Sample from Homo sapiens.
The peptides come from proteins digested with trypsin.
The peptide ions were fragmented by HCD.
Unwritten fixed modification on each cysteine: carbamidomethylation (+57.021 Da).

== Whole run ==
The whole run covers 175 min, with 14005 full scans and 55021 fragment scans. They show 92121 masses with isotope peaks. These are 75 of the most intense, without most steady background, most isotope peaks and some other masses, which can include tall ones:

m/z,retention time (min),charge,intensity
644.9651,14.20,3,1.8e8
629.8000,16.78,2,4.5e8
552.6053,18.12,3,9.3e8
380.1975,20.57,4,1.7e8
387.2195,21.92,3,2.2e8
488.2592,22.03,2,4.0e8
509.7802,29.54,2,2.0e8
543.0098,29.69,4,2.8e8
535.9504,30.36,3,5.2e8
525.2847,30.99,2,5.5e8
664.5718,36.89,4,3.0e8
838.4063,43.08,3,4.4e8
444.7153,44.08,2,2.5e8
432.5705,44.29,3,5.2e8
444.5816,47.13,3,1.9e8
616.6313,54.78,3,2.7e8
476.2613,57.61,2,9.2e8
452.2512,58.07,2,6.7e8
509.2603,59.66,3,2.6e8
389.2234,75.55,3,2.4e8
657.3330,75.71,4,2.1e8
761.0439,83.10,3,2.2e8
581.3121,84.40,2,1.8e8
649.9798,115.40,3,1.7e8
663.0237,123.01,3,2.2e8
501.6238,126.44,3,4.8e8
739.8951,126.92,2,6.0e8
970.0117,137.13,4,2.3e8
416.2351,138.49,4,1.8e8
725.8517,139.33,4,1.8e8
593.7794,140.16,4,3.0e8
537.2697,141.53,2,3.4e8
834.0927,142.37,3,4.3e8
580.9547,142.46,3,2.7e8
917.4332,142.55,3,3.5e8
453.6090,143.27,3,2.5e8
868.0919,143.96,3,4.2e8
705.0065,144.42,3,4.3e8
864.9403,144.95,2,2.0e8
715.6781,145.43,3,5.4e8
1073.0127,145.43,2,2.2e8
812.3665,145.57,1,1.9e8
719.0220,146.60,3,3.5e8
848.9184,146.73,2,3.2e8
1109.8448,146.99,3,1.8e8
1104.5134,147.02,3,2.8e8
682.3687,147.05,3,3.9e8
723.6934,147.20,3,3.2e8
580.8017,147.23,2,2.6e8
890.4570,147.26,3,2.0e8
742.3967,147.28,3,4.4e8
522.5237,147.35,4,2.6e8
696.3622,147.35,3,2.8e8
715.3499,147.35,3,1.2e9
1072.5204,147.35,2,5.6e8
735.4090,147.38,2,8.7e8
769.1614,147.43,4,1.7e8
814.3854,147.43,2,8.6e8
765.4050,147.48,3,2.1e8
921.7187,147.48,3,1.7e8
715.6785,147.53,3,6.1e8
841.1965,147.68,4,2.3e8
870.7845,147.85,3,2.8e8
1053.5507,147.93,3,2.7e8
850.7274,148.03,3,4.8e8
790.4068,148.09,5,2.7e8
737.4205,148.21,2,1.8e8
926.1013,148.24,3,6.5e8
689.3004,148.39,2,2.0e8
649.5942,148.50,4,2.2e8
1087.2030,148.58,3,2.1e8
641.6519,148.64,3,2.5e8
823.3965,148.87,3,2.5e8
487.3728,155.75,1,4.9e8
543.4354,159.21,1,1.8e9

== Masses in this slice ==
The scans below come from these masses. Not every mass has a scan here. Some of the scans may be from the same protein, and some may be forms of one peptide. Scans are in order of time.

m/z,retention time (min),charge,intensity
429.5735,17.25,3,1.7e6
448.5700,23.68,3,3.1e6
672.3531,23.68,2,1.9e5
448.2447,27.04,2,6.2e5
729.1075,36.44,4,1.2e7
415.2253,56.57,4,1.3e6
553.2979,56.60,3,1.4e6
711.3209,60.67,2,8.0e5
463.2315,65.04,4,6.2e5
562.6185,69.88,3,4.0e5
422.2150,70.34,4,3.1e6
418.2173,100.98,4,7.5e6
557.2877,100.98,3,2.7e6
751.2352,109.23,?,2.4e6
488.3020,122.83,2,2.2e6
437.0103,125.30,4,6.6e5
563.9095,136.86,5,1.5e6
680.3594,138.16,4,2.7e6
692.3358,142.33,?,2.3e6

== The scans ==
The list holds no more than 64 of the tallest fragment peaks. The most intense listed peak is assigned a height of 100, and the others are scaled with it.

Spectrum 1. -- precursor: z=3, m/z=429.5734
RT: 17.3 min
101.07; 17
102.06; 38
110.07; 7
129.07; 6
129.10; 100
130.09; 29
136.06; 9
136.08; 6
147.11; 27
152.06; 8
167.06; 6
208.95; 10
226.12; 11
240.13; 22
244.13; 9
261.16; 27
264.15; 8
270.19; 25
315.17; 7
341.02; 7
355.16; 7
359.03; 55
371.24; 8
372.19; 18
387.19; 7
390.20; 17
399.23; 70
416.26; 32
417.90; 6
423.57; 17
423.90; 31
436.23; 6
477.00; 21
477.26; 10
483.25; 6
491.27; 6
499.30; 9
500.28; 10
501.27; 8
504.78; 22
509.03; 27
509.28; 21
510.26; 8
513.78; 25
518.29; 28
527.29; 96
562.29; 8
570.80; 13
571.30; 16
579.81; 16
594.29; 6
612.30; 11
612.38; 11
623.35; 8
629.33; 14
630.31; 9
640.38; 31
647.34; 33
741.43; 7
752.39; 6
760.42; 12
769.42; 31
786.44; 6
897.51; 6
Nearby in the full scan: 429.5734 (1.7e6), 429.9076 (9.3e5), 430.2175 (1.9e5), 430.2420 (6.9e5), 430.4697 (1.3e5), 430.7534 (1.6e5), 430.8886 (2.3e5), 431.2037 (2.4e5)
Shortlist:
1) RLEQLEKENK, firm, 99%
From: Girdin (CCDC88A, Q3V6T2)
Assigned peaks: Imm-Q 101.07, Imm-E 102.06, y1-H2O 129.10, y1-NH3 130.09, y1 147.11, y2-NH3 244.13, y2 261.16, b4 2+ 264.15, b2 270.19, y5-H2O 2+ 315.17, a3 371.24, y3-H2O 372.19, internal EKE 387.19, y3 390.20, b3 399.23, precursor-H2O 3+ 423.57, precursor-NH3 3+ 423.90, y7-NH3 2+ 436.23, a4 499.30, y4-H2O 500.28, y4-NH3 501.27, b8-H2O 2+ 504.78, b4-H2O 509.28, b4-NH3 510.26, b8 2+ 513.78, y4 518.29, b4 527.29, b9-NH3 2+ 562.29, b9 2+ 570.80, a5 612.38, b5-NH3 623.35, y5-H2O 629.33, y5-NH3 630.31, b5 640.38, y5 647.34, a6 741.43, b6-NH3 752.39, y6 760.42, b6 769.42, b7 897.51

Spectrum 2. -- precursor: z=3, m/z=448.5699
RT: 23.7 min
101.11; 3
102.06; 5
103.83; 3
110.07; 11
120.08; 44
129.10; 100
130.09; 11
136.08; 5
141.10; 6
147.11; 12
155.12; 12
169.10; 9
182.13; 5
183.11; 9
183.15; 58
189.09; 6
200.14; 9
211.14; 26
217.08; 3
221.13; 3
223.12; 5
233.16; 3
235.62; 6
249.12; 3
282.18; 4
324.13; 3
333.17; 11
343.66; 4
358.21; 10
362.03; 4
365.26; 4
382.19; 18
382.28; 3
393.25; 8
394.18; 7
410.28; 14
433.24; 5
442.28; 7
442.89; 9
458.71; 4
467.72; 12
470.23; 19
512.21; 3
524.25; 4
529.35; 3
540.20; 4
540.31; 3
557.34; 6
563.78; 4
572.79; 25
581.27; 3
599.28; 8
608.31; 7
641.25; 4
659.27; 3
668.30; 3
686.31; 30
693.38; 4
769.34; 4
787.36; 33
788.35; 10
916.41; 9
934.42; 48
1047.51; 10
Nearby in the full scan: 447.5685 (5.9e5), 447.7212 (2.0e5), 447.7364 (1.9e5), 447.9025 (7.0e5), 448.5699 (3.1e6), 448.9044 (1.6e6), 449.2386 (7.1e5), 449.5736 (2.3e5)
Shortlist:
1) KAPIFTSEHGEK, firm, 99%
From: Cytoplasmic protein NCK2 (NCK2, O43639)
Assigned peaks: a1 101.11, Imm-E 102.06, Imm-H 110.07, Imm-F 120.08, y1-H2O 129.10, y1-NH3 130.09, internal AP-CO 141.10, y1 147.11, internal AP 169.10, b2-H2O 182.13, b2-NH3 183.11, internal PI-CO 183.15, internal TS 189.09, b2 200.14, internal PI 211.14, internal SE 217.08, internal FT-CO 221.13, y4 2+ 235.62, internal FT 249.12, internal API 282.18, internal EHG 324.13, y3 333.17, y6 2+ 343.66, internal PIF 358.21, y10 3+ 382.19, a4 382.28, b4-NH3 393.25, y7 2+ 394.18, b4 410.28, precursor-NH3 3+ 442.89, y8-H2O 2+ 458.71, y8 2+ 467.72, y4 470.23, y9 2+ 524.25, a5 529.35, b5-NH3 540.31, b5 557.34, y10-H2O 2+ 563.78, y10 2+ 572.79, y5-H2O 581.27, y5 599.28, y11 2+ 608.31, y6-H2O 668.30, y6 686.31, y7-H2O 769.34, y7 787.36, y8-H2O 916.41, y8 934.42, y9 1047.51

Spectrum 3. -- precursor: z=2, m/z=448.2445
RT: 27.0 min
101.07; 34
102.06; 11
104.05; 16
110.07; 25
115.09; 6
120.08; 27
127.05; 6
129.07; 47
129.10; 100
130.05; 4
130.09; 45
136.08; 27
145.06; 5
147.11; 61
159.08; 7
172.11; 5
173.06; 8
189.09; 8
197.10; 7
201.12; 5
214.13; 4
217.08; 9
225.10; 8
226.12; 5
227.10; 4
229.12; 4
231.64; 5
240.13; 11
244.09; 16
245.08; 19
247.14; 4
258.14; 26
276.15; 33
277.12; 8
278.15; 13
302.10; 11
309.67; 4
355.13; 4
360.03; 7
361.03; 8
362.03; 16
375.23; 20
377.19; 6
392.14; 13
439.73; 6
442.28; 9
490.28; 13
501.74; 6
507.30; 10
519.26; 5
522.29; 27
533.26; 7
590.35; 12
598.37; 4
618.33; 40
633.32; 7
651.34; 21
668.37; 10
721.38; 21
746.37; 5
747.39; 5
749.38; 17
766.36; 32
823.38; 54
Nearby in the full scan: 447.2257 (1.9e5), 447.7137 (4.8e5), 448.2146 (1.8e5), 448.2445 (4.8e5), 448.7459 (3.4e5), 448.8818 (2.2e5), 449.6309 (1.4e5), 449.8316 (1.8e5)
Shortlist:
1) GRYLQMK, firm, 98%
From: Cytosolic acyl coenzyme A thioester hydrolase (ACOT7, O00154)
Assigned peaks: Imm-Q 101.07, Imm-M 104.05, y1-H2O 129.10, y1-NH3 130.09, Imm-Y 136.08, y1 147.11, b2-NH3 197.10, b2 214.13, y2 278.15, b5 2+ 309.67, b3 377.19, precursor-NH3 2+ 439.73, b4 490.28, b5 618.33, a6 721.38, b6 749.38
Probably co-isolated: AGDEFVEK [z=2] - b2 129.07, b3 244.09, y2 276.15, y3 375.23, y4 522.29, y5 651.34, y6 766.36, y7 823.38

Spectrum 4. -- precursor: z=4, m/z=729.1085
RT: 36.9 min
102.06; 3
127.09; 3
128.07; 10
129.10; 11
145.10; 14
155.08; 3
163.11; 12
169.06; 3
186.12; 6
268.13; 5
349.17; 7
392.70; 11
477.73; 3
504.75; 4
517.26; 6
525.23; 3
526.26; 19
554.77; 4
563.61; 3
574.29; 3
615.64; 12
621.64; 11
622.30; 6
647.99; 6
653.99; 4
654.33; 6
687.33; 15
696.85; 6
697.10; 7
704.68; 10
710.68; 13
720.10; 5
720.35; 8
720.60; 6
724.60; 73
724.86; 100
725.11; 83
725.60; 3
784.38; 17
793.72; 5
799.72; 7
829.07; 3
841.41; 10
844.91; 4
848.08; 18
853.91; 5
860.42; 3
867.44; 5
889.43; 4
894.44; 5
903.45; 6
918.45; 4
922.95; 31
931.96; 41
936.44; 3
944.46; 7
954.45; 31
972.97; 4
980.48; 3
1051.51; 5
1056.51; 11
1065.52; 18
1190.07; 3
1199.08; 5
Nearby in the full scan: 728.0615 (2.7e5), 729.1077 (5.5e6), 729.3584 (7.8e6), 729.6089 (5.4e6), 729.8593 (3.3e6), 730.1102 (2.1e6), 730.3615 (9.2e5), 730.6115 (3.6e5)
Shortlist: unknown

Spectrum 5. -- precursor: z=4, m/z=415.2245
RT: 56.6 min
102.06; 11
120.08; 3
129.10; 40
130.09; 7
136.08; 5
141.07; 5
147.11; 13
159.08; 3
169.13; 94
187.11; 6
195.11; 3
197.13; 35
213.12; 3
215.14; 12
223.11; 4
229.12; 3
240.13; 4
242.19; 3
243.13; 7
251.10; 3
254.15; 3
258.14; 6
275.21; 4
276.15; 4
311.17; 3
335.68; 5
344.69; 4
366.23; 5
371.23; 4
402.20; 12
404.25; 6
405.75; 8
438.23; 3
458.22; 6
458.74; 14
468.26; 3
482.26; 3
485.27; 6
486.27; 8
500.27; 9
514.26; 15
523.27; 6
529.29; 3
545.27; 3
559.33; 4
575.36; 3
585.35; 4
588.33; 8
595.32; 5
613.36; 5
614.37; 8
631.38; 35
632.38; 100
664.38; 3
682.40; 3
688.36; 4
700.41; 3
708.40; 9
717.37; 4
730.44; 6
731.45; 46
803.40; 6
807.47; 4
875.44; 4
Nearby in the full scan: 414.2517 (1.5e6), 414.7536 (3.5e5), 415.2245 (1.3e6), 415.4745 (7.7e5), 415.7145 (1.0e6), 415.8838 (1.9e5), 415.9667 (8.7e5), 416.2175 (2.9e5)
Shortlist:
1) KLEELELDEQQRK, firm, 99%
From: Dual specificity mitogen-activated protein kinase kinase 1 (MAP2K1, Q02750)
Assigned peaks: Imm-E 102.06, y1-H2O 129.10, y1-NH3 130.09, y1 147.11, b2 242.19, y5-H2O 2+ 335.68, y5 2+ 344.69, b3 371.23, y6 2+ 402.20, y7 2+ 458.74, b4-H2O 482.26, b4 500.27, y8-H2O 2+ 514.26, y8 2+ 523.27, y4 559.33, b5 613.36, y5 688.36, y6 803.40

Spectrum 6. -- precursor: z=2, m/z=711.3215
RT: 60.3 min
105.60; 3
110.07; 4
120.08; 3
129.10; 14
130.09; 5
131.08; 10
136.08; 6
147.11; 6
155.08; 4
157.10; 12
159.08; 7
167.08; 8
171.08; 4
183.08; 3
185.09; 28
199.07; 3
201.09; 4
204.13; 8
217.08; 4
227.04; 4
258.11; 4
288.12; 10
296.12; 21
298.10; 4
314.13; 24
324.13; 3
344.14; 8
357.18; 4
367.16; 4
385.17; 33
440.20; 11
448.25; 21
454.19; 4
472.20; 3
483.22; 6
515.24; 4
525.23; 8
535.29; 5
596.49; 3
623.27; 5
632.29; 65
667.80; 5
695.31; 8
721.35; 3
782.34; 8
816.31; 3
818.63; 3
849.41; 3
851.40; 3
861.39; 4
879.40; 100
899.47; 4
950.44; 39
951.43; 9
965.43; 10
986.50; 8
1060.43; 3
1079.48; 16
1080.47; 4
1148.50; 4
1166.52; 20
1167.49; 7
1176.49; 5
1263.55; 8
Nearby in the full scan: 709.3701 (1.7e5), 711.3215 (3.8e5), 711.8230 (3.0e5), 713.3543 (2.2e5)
Shortlist:
1) SAPSEAPSCSPFGK, firm, 99%
From: 55 kDa erythrocyte membrane protein (MPP1, Q00013)
Assigned peaks: Imm-F 120.08, y1-H2O 129.10, y1-NH3 130.09, a2 131.08, y1 147.11, internal PS-CO 157.10, b2 159.08, internal PS-H2O 167.08, internal EA-H2O 183.08, internal PS 185.09, internal SE-H2O 199.07, internal EA 201.09, y2 204.13, internal SE 217.08, internal SEA 288.12, internal PSE-H2O 296.12, internal PSE 314.13, internal APSE 385.17, y8 2+ 440.20, y4 448.25, b5-H2O 454.19, b5 472.20, b6-H2O 525.23, y5 535.29, y12-H2O 2+ 623.27, y12 2+ 632.29, y13 2+ 667.80, y6 695.31, y7 782.34, y8-H2O 861.39, y8 879.40, y9 950.44, y10 1079.48, y11-H2O 1148.50, y11 1166.52, y12 1263.55

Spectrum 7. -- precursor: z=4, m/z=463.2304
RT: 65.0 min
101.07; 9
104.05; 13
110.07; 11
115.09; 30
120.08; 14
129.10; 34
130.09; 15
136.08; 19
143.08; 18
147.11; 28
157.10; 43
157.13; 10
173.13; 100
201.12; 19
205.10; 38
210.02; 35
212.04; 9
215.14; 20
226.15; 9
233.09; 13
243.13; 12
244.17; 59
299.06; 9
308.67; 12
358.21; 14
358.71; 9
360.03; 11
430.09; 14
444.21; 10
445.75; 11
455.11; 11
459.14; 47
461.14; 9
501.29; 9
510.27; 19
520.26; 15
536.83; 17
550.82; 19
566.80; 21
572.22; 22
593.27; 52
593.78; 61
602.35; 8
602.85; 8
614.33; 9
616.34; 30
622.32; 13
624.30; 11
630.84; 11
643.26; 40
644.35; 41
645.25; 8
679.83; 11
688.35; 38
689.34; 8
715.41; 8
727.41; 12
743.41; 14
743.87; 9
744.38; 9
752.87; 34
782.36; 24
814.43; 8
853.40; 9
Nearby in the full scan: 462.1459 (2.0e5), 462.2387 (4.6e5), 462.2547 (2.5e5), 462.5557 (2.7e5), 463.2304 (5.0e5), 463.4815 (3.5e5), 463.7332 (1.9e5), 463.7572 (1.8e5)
Shortlist:
1) TMLEDQLEGTRARSDK, firm, 99%
From: Girdin (CCDC88A, Q3V6T2)
Assigned peaks: Imm-Q 101.07, Imm-M 104.05, y1-H2O 129.10, y1-NH3 130.09, y1 147.11, a2 205.10, b2 233.09, y8 2+ 445.75, y9 2+ 510.27, y10 2+ 566.80, y11-NH3 2+ 622.32, y11 2+ 630.84, y12-NH3 2+ 679.83, y12 2+ 688.35, y13-H2O 2+ 743.87, y13 2+ 752.87

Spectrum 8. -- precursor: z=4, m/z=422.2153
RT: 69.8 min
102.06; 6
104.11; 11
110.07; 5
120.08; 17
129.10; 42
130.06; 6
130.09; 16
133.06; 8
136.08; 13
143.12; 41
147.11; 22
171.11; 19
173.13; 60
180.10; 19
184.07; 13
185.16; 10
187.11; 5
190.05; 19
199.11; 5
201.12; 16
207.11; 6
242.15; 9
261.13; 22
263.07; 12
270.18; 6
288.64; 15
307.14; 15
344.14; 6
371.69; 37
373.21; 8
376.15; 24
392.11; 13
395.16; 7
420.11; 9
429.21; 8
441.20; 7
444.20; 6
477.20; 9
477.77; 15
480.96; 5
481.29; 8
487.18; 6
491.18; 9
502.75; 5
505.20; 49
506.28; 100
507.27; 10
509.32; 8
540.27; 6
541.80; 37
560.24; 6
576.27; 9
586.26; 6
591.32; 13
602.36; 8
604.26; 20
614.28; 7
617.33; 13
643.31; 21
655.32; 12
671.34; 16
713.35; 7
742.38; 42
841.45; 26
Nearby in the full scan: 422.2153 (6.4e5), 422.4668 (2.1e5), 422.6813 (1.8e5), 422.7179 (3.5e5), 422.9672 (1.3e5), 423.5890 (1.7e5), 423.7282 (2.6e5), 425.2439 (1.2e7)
Shortlist:
1) LM(ox)DEVAGIVAARHCK, firm, 99%
From: Cytosolic acyl coenzyme A thioester hydrolase (ACOT7, O00154)
Assigned peaks: Imm-E 102.06, Imm-H 110.07, y1-H2O 129.10, y1-NH3 130.09, internal VA-CO 143.12, y1 147.11, internal VA 171.11, internal AGI 242.15, b2 261.13, internal M(ox)D 263.07, internal GIV 270.18, y2 307.14, internal DEV 344.14, y6 2+ 371.69, b3 376.15, internal M(ox)DE 392.11, y3 444.20, a4 477.20, y8 2+ 477.77, b4-H2O 487.18, internal M(ox)DEV 491.18, b4 505.20, y9 2+ 506.28, b5-CH4SO 540.27, y10 2+ 541.80, a5 576.27, b5-H2O 586.26, b5 604.26, y5 671.34, y6 742.38, y7 841.45

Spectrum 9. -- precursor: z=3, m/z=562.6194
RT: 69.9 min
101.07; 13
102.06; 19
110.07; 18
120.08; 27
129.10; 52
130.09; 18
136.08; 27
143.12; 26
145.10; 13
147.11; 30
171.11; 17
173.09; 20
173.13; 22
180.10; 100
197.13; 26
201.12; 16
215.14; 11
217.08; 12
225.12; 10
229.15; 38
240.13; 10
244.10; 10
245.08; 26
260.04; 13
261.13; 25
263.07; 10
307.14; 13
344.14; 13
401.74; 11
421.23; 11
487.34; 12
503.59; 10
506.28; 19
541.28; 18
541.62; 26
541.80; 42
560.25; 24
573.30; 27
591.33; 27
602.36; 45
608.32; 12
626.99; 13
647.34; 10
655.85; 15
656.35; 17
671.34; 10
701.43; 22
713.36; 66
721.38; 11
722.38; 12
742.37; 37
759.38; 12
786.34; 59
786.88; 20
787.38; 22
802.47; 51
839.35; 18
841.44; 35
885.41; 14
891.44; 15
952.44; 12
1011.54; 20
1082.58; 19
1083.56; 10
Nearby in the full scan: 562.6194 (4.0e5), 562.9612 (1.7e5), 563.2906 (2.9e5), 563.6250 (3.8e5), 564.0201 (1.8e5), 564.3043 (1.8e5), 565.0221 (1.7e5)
The same neutral mass as scan 8, in a different charge state and at about the same time. The peaks in common include scan 8's b2, y1, y2, y5, y6, y7, y9 2+ and y10 2+.
Shortlist:
1) LM(ox)DEVAGIVAARHCK, firm, 99%
From: Cytosolic acyl coenzyme A thioester hydrolase (ACOT7, O00154)
Assigned peaks: Imm-E 102.06, Imm-H 110.07, y1-H2O 129.10, y1-NH3 130.09, y1 147.11, b2-CH4SO 197.13, b2 261.13, y2 307.14, internal DEV 344.14, y7 2+ 421.23, y9 2+ 506.28, precursor-CH4SO 3+ 541.28, precursor-CH4SO 3+ M+1 541.62, y10 2+ 541.80, y11 2+ 591.33, y12-NH3 2+ 647.34, y12 2+ 655.85, y12 2+ M+1 656.35, y5 671.34, y13 2+ 713.36, y6 742.37, y14 2+ 786.88, y14 2+ M+1 787.38, y7 841.44, y10 1082.58

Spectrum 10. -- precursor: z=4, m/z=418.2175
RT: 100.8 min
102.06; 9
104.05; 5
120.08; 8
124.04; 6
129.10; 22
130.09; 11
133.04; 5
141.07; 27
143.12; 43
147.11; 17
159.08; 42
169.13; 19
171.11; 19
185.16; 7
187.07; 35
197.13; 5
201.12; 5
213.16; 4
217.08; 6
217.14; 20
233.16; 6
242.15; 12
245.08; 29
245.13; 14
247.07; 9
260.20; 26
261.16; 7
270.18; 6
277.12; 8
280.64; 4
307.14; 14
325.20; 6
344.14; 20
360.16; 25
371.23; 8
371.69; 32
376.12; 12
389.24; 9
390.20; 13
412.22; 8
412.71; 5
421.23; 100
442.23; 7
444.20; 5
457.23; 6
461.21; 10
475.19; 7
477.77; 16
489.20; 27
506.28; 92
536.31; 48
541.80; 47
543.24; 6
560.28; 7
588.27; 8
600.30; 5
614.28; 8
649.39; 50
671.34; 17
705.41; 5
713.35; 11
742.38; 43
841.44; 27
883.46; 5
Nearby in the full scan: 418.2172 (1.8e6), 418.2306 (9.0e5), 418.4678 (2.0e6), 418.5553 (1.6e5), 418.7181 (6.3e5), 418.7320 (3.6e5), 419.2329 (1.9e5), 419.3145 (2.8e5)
Relative to scan 8, the neutral mass is about 15.99 Da lighter. The peaks in common include scan 8's y3, y5, y6, y6 2+, y7, y8 2+, y9 2+ and y10 2+. Shifted by that mass: scan 8's b2 to 245.13, b3 to 360.16, b4 to 489.20, b5 to 588.27.
Shortlist:
1) LMDEVAGIVAARHCK, firm, 99%
From: Cytosolic acyl coenzyme A thioester hydrolase (ACOT7, O00154)
Assigned peaks: Imm-E 102.06, Imm-M 104.05, y1-H2O 129.10, y1-NH3 130.09, Imm-C(cam) 133.04, internal VA-CO 143.12, y1 147.11, internal VA 171.11, internal IV-CO 185.16, internal IV 213.16, internal DE-CO 217.08, a2 217.14, internal AGI 242.15, internal DE 245.08, b2 245.13, internal MD 247.07, internal GIV 270.18, y2 307.14, internal DEV 344.14, b3 360.16, y6 2+ 371.69, internal MDE 376.12, y7-NH3 2+ 412.71, y7 2+ 421.23, y3 444.20, a4 461.21, internal MDEV 475.19, y8 2+ 477.77, b4 489.20, y9 2+ 506.28, y10 2+ 541.80, a5 560.28, b5 588.27, y4 600.30, y5 671.34, y6 742.38, y7 841.44

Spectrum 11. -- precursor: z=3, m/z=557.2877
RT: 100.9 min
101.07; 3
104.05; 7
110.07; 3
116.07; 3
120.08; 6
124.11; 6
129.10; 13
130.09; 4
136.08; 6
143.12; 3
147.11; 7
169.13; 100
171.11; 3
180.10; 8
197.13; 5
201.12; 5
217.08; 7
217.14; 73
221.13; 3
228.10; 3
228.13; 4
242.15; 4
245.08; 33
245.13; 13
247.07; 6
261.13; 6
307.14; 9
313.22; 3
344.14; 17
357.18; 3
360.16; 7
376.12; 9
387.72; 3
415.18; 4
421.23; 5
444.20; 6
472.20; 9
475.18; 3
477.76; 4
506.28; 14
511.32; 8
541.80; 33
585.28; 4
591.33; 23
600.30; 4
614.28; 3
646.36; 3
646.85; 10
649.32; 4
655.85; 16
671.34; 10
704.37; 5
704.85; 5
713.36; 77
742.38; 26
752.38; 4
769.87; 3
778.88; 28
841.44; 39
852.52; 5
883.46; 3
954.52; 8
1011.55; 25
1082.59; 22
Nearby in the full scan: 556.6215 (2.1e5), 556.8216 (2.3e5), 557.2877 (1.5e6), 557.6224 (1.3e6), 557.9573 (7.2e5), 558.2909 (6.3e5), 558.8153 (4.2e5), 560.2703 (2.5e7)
The same neutral mass as scan 10, in a different charge state and at about the same time. Recurring here: scan 10's y4, y5, y6, y7, y7 2+, y8 2+, y9 2+ and y10 2+.
Shortlist:
1) LMDEVAGIVAARHCK, firm, 99%
From: Cytosolic acyl coenzyme A thioester hydrolase (ACOT7, O00154)
Assigned peaks: Imm-M 104.05, Imm-H 110.07, y1-H2O 129.10, y1-NH3 130.09, internal VA-CO 143.12, y1 147.11, internal VA 171.11, internal DE-CO 217.08, a2 217.14, internal VAG 228.13, internal AGI 242.15, internal DE 245.08, b2 245.13, internal MD 247.07, y2 307.14, internal DEV 344.14, internal EVAG 357.18, b3 360.16, internal MDE 376.12, internal DEVA 415.18, y7 2+ 421.23, y3 444.20, internal MDEV 475.18, y8 2+ 477.76, y9 2+ 506.28, y10 2+ 541.80, y11 2+ 591.33, y4 600.30, y12-H2O 2+ 646.85, y12 2+ 655.85, y5 671.34, y13-H2O 2+ 704.37, y13-NH3 2+ 704.85, y13 2+ 713.36, y6 742.38, y14-H2O 2+ 769.87, y14 2+ 778.88, y7 841.44, y8 954.52, y9 1011.55, y10 1082.59

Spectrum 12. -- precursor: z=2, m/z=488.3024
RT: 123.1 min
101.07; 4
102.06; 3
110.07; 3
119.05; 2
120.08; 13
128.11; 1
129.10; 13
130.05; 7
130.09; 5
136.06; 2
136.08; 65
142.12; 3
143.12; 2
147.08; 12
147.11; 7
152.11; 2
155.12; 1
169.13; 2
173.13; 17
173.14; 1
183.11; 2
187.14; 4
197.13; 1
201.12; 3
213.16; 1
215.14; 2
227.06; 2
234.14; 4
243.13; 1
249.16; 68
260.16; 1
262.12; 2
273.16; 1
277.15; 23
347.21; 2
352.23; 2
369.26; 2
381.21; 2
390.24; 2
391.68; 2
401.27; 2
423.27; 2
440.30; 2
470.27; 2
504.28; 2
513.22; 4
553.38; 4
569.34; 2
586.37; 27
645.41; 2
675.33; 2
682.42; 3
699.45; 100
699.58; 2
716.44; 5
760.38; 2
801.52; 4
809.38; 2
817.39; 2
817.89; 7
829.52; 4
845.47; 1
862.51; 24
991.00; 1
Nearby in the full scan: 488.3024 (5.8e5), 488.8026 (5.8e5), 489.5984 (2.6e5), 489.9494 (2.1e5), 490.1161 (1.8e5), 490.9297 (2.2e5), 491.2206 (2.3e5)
Shortlist:
1) LYLVRALQ, firm, 99%
From: Cytoplasmic protein NCK2 (NCK2, O43639)
Assigned peaks: Imm-Q 101.07, y1-NH3 130.05, Imm-Y 136.08, y1 147.08, internal LV 213.16, y2-NH3 243.13, a2 249.16, y2 260.16, b2 277.15, internal LVR 369.26, b3 390.24, internal LVRA 440.30, y4-NH3 470.27, y5-NH3 569.34, y5 586.37, b5 645.41, y6-NH3 682.42, y6 699.45, b6 716.44, b7 829.52, y7 862.51

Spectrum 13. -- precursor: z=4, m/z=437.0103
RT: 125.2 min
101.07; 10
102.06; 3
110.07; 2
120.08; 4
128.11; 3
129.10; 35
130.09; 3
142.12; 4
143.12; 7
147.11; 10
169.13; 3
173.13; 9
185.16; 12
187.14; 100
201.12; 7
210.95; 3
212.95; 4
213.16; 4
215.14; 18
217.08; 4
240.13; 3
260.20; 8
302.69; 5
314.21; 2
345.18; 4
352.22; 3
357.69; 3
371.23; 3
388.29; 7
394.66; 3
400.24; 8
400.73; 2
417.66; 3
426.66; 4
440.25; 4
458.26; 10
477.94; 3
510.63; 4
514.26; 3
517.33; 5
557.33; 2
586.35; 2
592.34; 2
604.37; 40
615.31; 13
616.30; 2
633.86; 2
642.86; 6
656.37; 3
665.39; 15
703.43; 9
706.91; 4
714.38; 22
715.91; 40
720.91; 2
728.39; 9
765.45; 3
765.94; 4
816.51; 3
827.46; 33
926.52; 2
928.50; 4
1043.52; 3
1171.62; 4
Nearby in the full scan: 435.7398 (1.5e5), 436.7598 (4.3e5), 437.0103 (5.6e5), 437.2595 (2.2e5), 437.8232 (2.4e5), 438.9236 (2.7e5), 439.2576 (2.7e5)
Shortlist:
1) TLVTLREDLVSEKLK picked at isotope +1, firm, 99%
From: Girdin (CCDC88A, Q3V6T2)
Assigned peaks: Imm-E 102.06, y1-H2O 129.10, y1-NH3 130.09, y1 147.11, internal VT-CO 173.13, internal LV-CO 185.16, a2 187.14, internal VT 201.12, internal LV 213.16, b2 215.14, internal SE 217.08, y2 260.20, y5 2+ 302.69, b3 314.21, internal SEK 345.18, y6 2+ 352.22, internal EKL 371.23, y3 388.29, internal SEKL 458.26, y13 3+ 510.63, internal LRED 514.26, y4 517.33, y5 604.37, y11 2+ 665.39, y6 703.43, y12-H2O 2+ 706.91, y12 2+ 715.91, y13 2+ 765.45, y7 816.51

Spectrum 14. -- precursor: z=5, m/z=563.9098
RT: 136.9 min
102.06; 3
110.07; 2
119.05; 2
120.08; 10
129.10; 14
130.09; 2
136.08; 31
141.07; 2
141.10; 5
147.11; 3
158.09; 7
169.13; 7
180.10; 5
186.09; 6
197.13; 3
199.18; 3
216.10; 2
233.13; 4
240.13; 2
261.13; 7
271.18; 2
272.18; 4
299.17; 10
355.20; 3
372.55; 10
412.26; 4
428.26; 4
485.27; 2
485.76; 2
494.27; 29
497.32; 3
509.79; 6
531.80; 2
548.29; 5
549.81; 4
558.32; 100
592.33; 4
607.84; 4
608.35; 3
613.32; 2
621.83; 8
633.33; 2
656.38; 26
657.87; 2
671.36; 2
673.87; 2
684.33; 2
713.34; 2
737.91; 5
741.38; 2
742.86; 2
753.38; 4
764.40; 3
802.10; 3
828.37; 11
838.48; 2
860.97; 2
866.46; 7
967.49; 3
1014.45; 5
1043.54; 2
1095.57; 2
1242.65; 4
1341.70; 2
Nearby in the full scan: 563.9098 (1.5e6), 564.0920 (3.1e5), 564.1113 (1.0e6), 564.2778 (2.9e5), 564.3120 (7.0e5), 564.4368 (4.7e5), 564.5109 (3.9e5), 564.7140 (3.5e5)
Shortlist:
1) NALLSQNPEKFVYPVPYTTRPPRK, firm, 99%
From: 55 kDa erythrocyte membrane protein (MPP1, Q00013)
Assigned peaks: Imm-E 102.06, Imm-F 120.08, y1-H2O 129.10, y1-NH3 130.09, Imm-Y 136.08, y1 147.11, a2 158.09, internal PV-CO 169.13, b2 186.09, internal PV 197.13, internal SQ 216.10, internal YP-CO 233.13, internal YP 261.13, a3 271.18, b3 299.17, internal PEK 355.20, y9 3+ 372.55, b4 412.26, y7 2+ 428.26, y4 497.32, y8 2+ 509.79, b10 2+ 548.29, y9-NH3 2+ 549.81, y9 2+ 558.32, b11 2+ 621.83, y11 2+ 656.38, b12 2+ 671.36, y12 2+ 737.91, b7 741.38, internal PEKFVY 764.40, y20 3+ 802.10, y14 2+ 860.97, b9 967.49, b10 1095.57, b11 1242.65

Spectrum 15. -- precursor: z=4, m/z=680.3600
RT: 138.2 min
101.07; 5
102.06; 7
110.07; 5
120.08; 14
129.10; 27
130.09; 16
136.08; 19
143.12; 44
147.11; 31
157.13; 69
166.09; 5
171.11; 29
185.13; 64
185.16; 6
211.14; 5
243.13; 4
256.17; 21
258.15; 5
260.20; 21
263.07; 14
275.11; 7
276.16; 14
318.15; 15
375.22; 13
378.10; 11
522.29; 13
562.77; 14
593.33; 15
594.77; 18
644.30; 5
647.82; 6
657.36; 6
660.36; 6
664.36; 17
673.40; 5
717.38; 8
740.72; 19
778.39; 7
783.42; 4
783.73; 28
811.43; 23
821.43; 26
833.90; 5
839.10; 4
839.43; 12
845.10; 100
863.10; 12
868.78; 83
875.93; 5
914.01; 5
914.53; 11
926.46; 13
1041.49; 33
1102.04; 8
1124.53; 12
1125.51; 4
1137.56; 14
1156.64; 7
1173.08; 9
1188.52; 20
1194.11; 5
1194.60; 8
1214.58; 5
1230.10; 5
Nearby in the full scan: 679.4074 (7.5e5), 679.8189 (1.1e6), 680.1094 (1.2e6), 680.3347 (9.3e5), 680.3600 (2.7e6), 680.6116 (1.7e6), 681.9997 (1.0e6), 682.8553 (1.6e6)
Shortlist:
1) IAALEARLEESTNYNQQLRQELK picked at isotope +1, firm, 99%
From: Girdin (CCDC88A, Q3V6T2)
Assigned peaks: Imm-Q 101.07, Imm-E 102.06, y1-H2O 129.10, y1-NH3 130.09, Imm-Y 136.08, y1 147.11, a2 157.13, b2 185.13, internal LE 243.13, b3 256.17, y2 260.20, y10 2+ 660.36, y5 673.40, y11 2+ 717.38, y18 3+ 740.72, y19 3+ 783.73, y20 3+ 821.43, y21 3+ 845.10, y22 3+ 868.78, y14 2+ 875.93, y9 1156.64

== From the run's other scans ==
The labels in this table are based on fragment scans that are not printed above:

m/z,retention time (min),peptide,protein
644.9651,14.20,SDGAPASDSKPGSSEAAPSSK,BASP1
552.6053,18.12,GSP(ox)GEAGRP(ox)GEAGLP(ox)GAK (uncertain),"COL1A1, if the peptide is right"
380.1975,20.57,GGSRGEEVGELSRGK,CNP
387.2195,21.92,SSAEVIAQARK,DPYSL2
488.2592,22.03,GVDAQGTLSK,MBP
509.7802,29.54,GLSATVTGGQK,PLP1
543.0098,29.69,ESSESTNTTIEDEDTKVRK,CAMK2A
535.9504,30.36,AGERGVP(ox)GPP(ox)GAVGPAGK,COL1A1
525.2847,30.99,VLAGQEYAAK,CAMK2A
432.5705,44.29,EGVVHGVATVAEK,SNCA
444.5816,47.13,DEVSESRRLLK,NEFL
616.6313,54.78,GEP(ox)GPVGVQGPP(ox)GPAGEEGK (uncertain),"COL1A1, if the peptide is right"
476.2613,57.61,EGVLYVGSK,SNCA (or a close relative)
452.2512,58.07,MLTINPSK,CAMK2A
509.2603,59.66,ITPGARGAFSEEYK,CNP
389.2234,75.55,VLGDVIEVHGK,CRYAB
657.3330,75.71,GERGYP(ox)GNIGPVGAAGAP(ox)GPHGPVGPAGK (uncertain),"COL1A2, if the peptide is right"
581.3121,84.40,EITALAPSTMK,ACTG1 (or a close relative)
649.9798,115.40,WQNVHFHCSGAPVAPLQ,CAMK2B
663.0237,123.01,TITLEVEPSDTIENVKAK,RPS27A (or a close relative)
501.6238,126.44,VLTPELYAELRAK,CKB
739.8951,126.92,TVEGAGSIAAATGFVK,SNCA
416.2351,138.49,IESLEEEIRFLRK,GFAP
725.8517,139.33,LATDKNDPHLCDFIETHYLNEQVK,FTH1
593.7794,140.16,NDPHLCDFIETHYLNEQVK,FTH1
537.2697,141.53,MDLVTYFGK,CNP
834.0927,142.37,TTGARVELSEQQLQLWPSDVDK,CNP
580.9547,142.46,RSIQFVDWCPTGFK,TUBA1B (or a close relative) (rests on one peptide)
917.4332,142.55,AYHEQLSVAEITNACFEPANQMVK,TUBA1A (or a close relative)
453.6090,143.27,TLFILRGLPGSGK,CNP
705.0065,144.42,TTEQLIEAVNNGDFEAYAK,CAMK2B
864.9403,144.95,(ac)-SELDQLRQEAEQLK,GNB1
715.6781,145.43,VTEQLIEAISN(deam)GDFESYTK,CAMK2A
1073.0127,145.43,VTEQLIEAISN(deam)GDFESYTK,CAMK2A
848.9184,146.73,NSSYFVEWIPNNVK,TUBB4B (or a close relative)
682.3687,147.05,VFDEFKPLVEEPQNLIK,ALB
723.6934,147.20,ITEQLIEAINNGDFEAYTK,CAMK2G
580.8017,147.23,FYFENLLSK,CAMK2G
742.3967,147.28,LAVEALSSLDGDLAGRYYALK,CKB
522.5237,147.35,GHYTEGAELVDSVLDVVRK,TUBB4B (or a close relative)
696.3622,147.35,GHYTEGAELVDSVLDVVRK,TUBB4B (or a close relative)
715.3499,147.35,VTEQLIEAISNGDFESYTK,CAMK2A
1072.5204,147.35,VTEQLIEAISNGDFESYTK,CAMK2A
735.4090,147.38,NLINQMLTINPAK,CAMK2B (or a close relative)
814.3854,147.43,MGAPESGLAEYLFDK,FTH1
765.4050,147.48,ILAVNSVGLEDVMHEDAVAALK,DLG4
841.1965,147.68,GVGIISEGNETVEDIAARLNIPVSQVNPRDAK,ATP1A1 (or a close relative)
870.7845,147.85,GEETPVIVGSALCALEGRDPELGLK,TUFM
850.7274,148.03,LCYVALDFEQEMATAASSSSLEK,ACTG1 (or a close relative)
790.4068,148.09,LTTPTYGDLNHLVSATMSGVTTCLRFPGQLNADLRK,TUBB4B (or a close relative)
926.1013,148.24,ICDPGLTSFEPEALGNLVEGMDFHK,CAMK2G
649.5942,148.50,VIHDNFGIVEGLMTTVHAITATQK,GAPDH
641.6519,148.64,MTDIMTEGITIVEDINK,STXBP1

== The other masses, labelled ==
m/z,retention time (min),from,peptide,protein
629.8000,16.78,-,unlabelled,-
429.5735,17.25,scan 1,RLEQLEKENK,CCDC88A
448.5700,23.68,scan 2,KAPIFTSEHGEK,NCK2
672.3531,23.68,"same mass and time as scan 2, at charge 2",KAPIFTSEHGEK,NCK2
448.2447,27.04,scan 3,GRYLQMK,ACOT7
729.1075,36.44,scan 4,unlabelled,-
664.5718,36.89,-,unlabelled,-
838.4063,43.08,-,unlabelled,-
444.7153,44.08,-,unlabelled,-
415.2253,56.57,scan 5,KLEELELDEQQRK,MAP2K1
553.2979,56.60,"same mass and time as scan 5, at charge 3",KLEELELDEQQRK,MAP2K1
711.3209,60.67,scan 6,SAPSEAPSCSPFGK,MPP1
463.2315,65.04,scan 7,TMLEDQLEGTRARSDK,CCDC88A
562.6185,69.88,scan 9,LM(ox)DEVAGIVAARHCK,ACOT7
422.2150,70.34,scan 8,LM(ox)DEVAGIVAARHCK,ACOT7
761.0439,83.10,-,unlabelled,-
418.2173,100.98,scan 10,LMDEVAGIVAARHCK,ACOT7
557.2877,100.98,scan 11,LMDEVAGIVAARHCK,ACOT7
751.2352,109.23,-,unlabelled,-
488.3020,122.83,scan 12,LYLVRALQ,NCK2
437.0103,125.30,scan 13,TLVTLREDLVSEKLK picked at isotope +1,CCDC88A
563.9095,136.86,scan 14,NALLSQNPEKFVYPVPYTTRPPRK,MPP1
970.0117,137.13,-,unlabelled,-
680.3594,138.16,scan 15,IAALEARLEESTNYNQQLRQELK picked at isotope +1,CCDC88A
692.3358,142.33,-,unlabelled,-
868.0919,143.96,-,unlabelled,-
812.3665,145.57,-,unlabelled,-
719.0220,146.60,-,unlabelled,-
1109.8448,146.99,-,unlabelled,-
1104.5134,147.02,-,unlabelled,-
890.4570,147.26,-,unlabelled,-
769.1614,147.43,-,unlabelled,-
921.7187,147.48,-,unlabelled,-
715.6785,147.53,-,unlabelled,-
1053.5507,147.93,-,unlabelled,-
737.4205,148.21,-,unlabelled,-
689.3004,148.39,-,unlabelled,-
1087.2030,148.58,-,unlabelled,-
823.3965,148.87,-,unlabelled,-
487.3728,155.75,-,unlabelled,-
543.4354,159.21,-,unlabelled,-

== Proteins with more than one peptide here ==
- Scans 1, 7, 13 and 15: 4 peptides of Girdin (CCDC88A, Q3V6T2). These scans cover residues 361-376, 809-818, 903-917 and 976-998 of its 1871 residues.
- Scans 2 and 12: 2 peptides of Cytoplasmic protein NCK2 (NCK2, O43639). These scans cover residues 361-380 of its 380 residues.
- Scans 3, 8, 9, 10 and 11: 2 peptides of Cytosolic acyl coenzyme A thioester hydrolase (ACOT7, O00154). These scans cover residues 253-267 and 363-369 of its 380 residues.
- Scans 6 and 14: 2 peptides of 55 kDa erythrocyte membrane protein (MPP1, Q00013). These scans cover residues 234-247 and 300-323 of its 466 residues.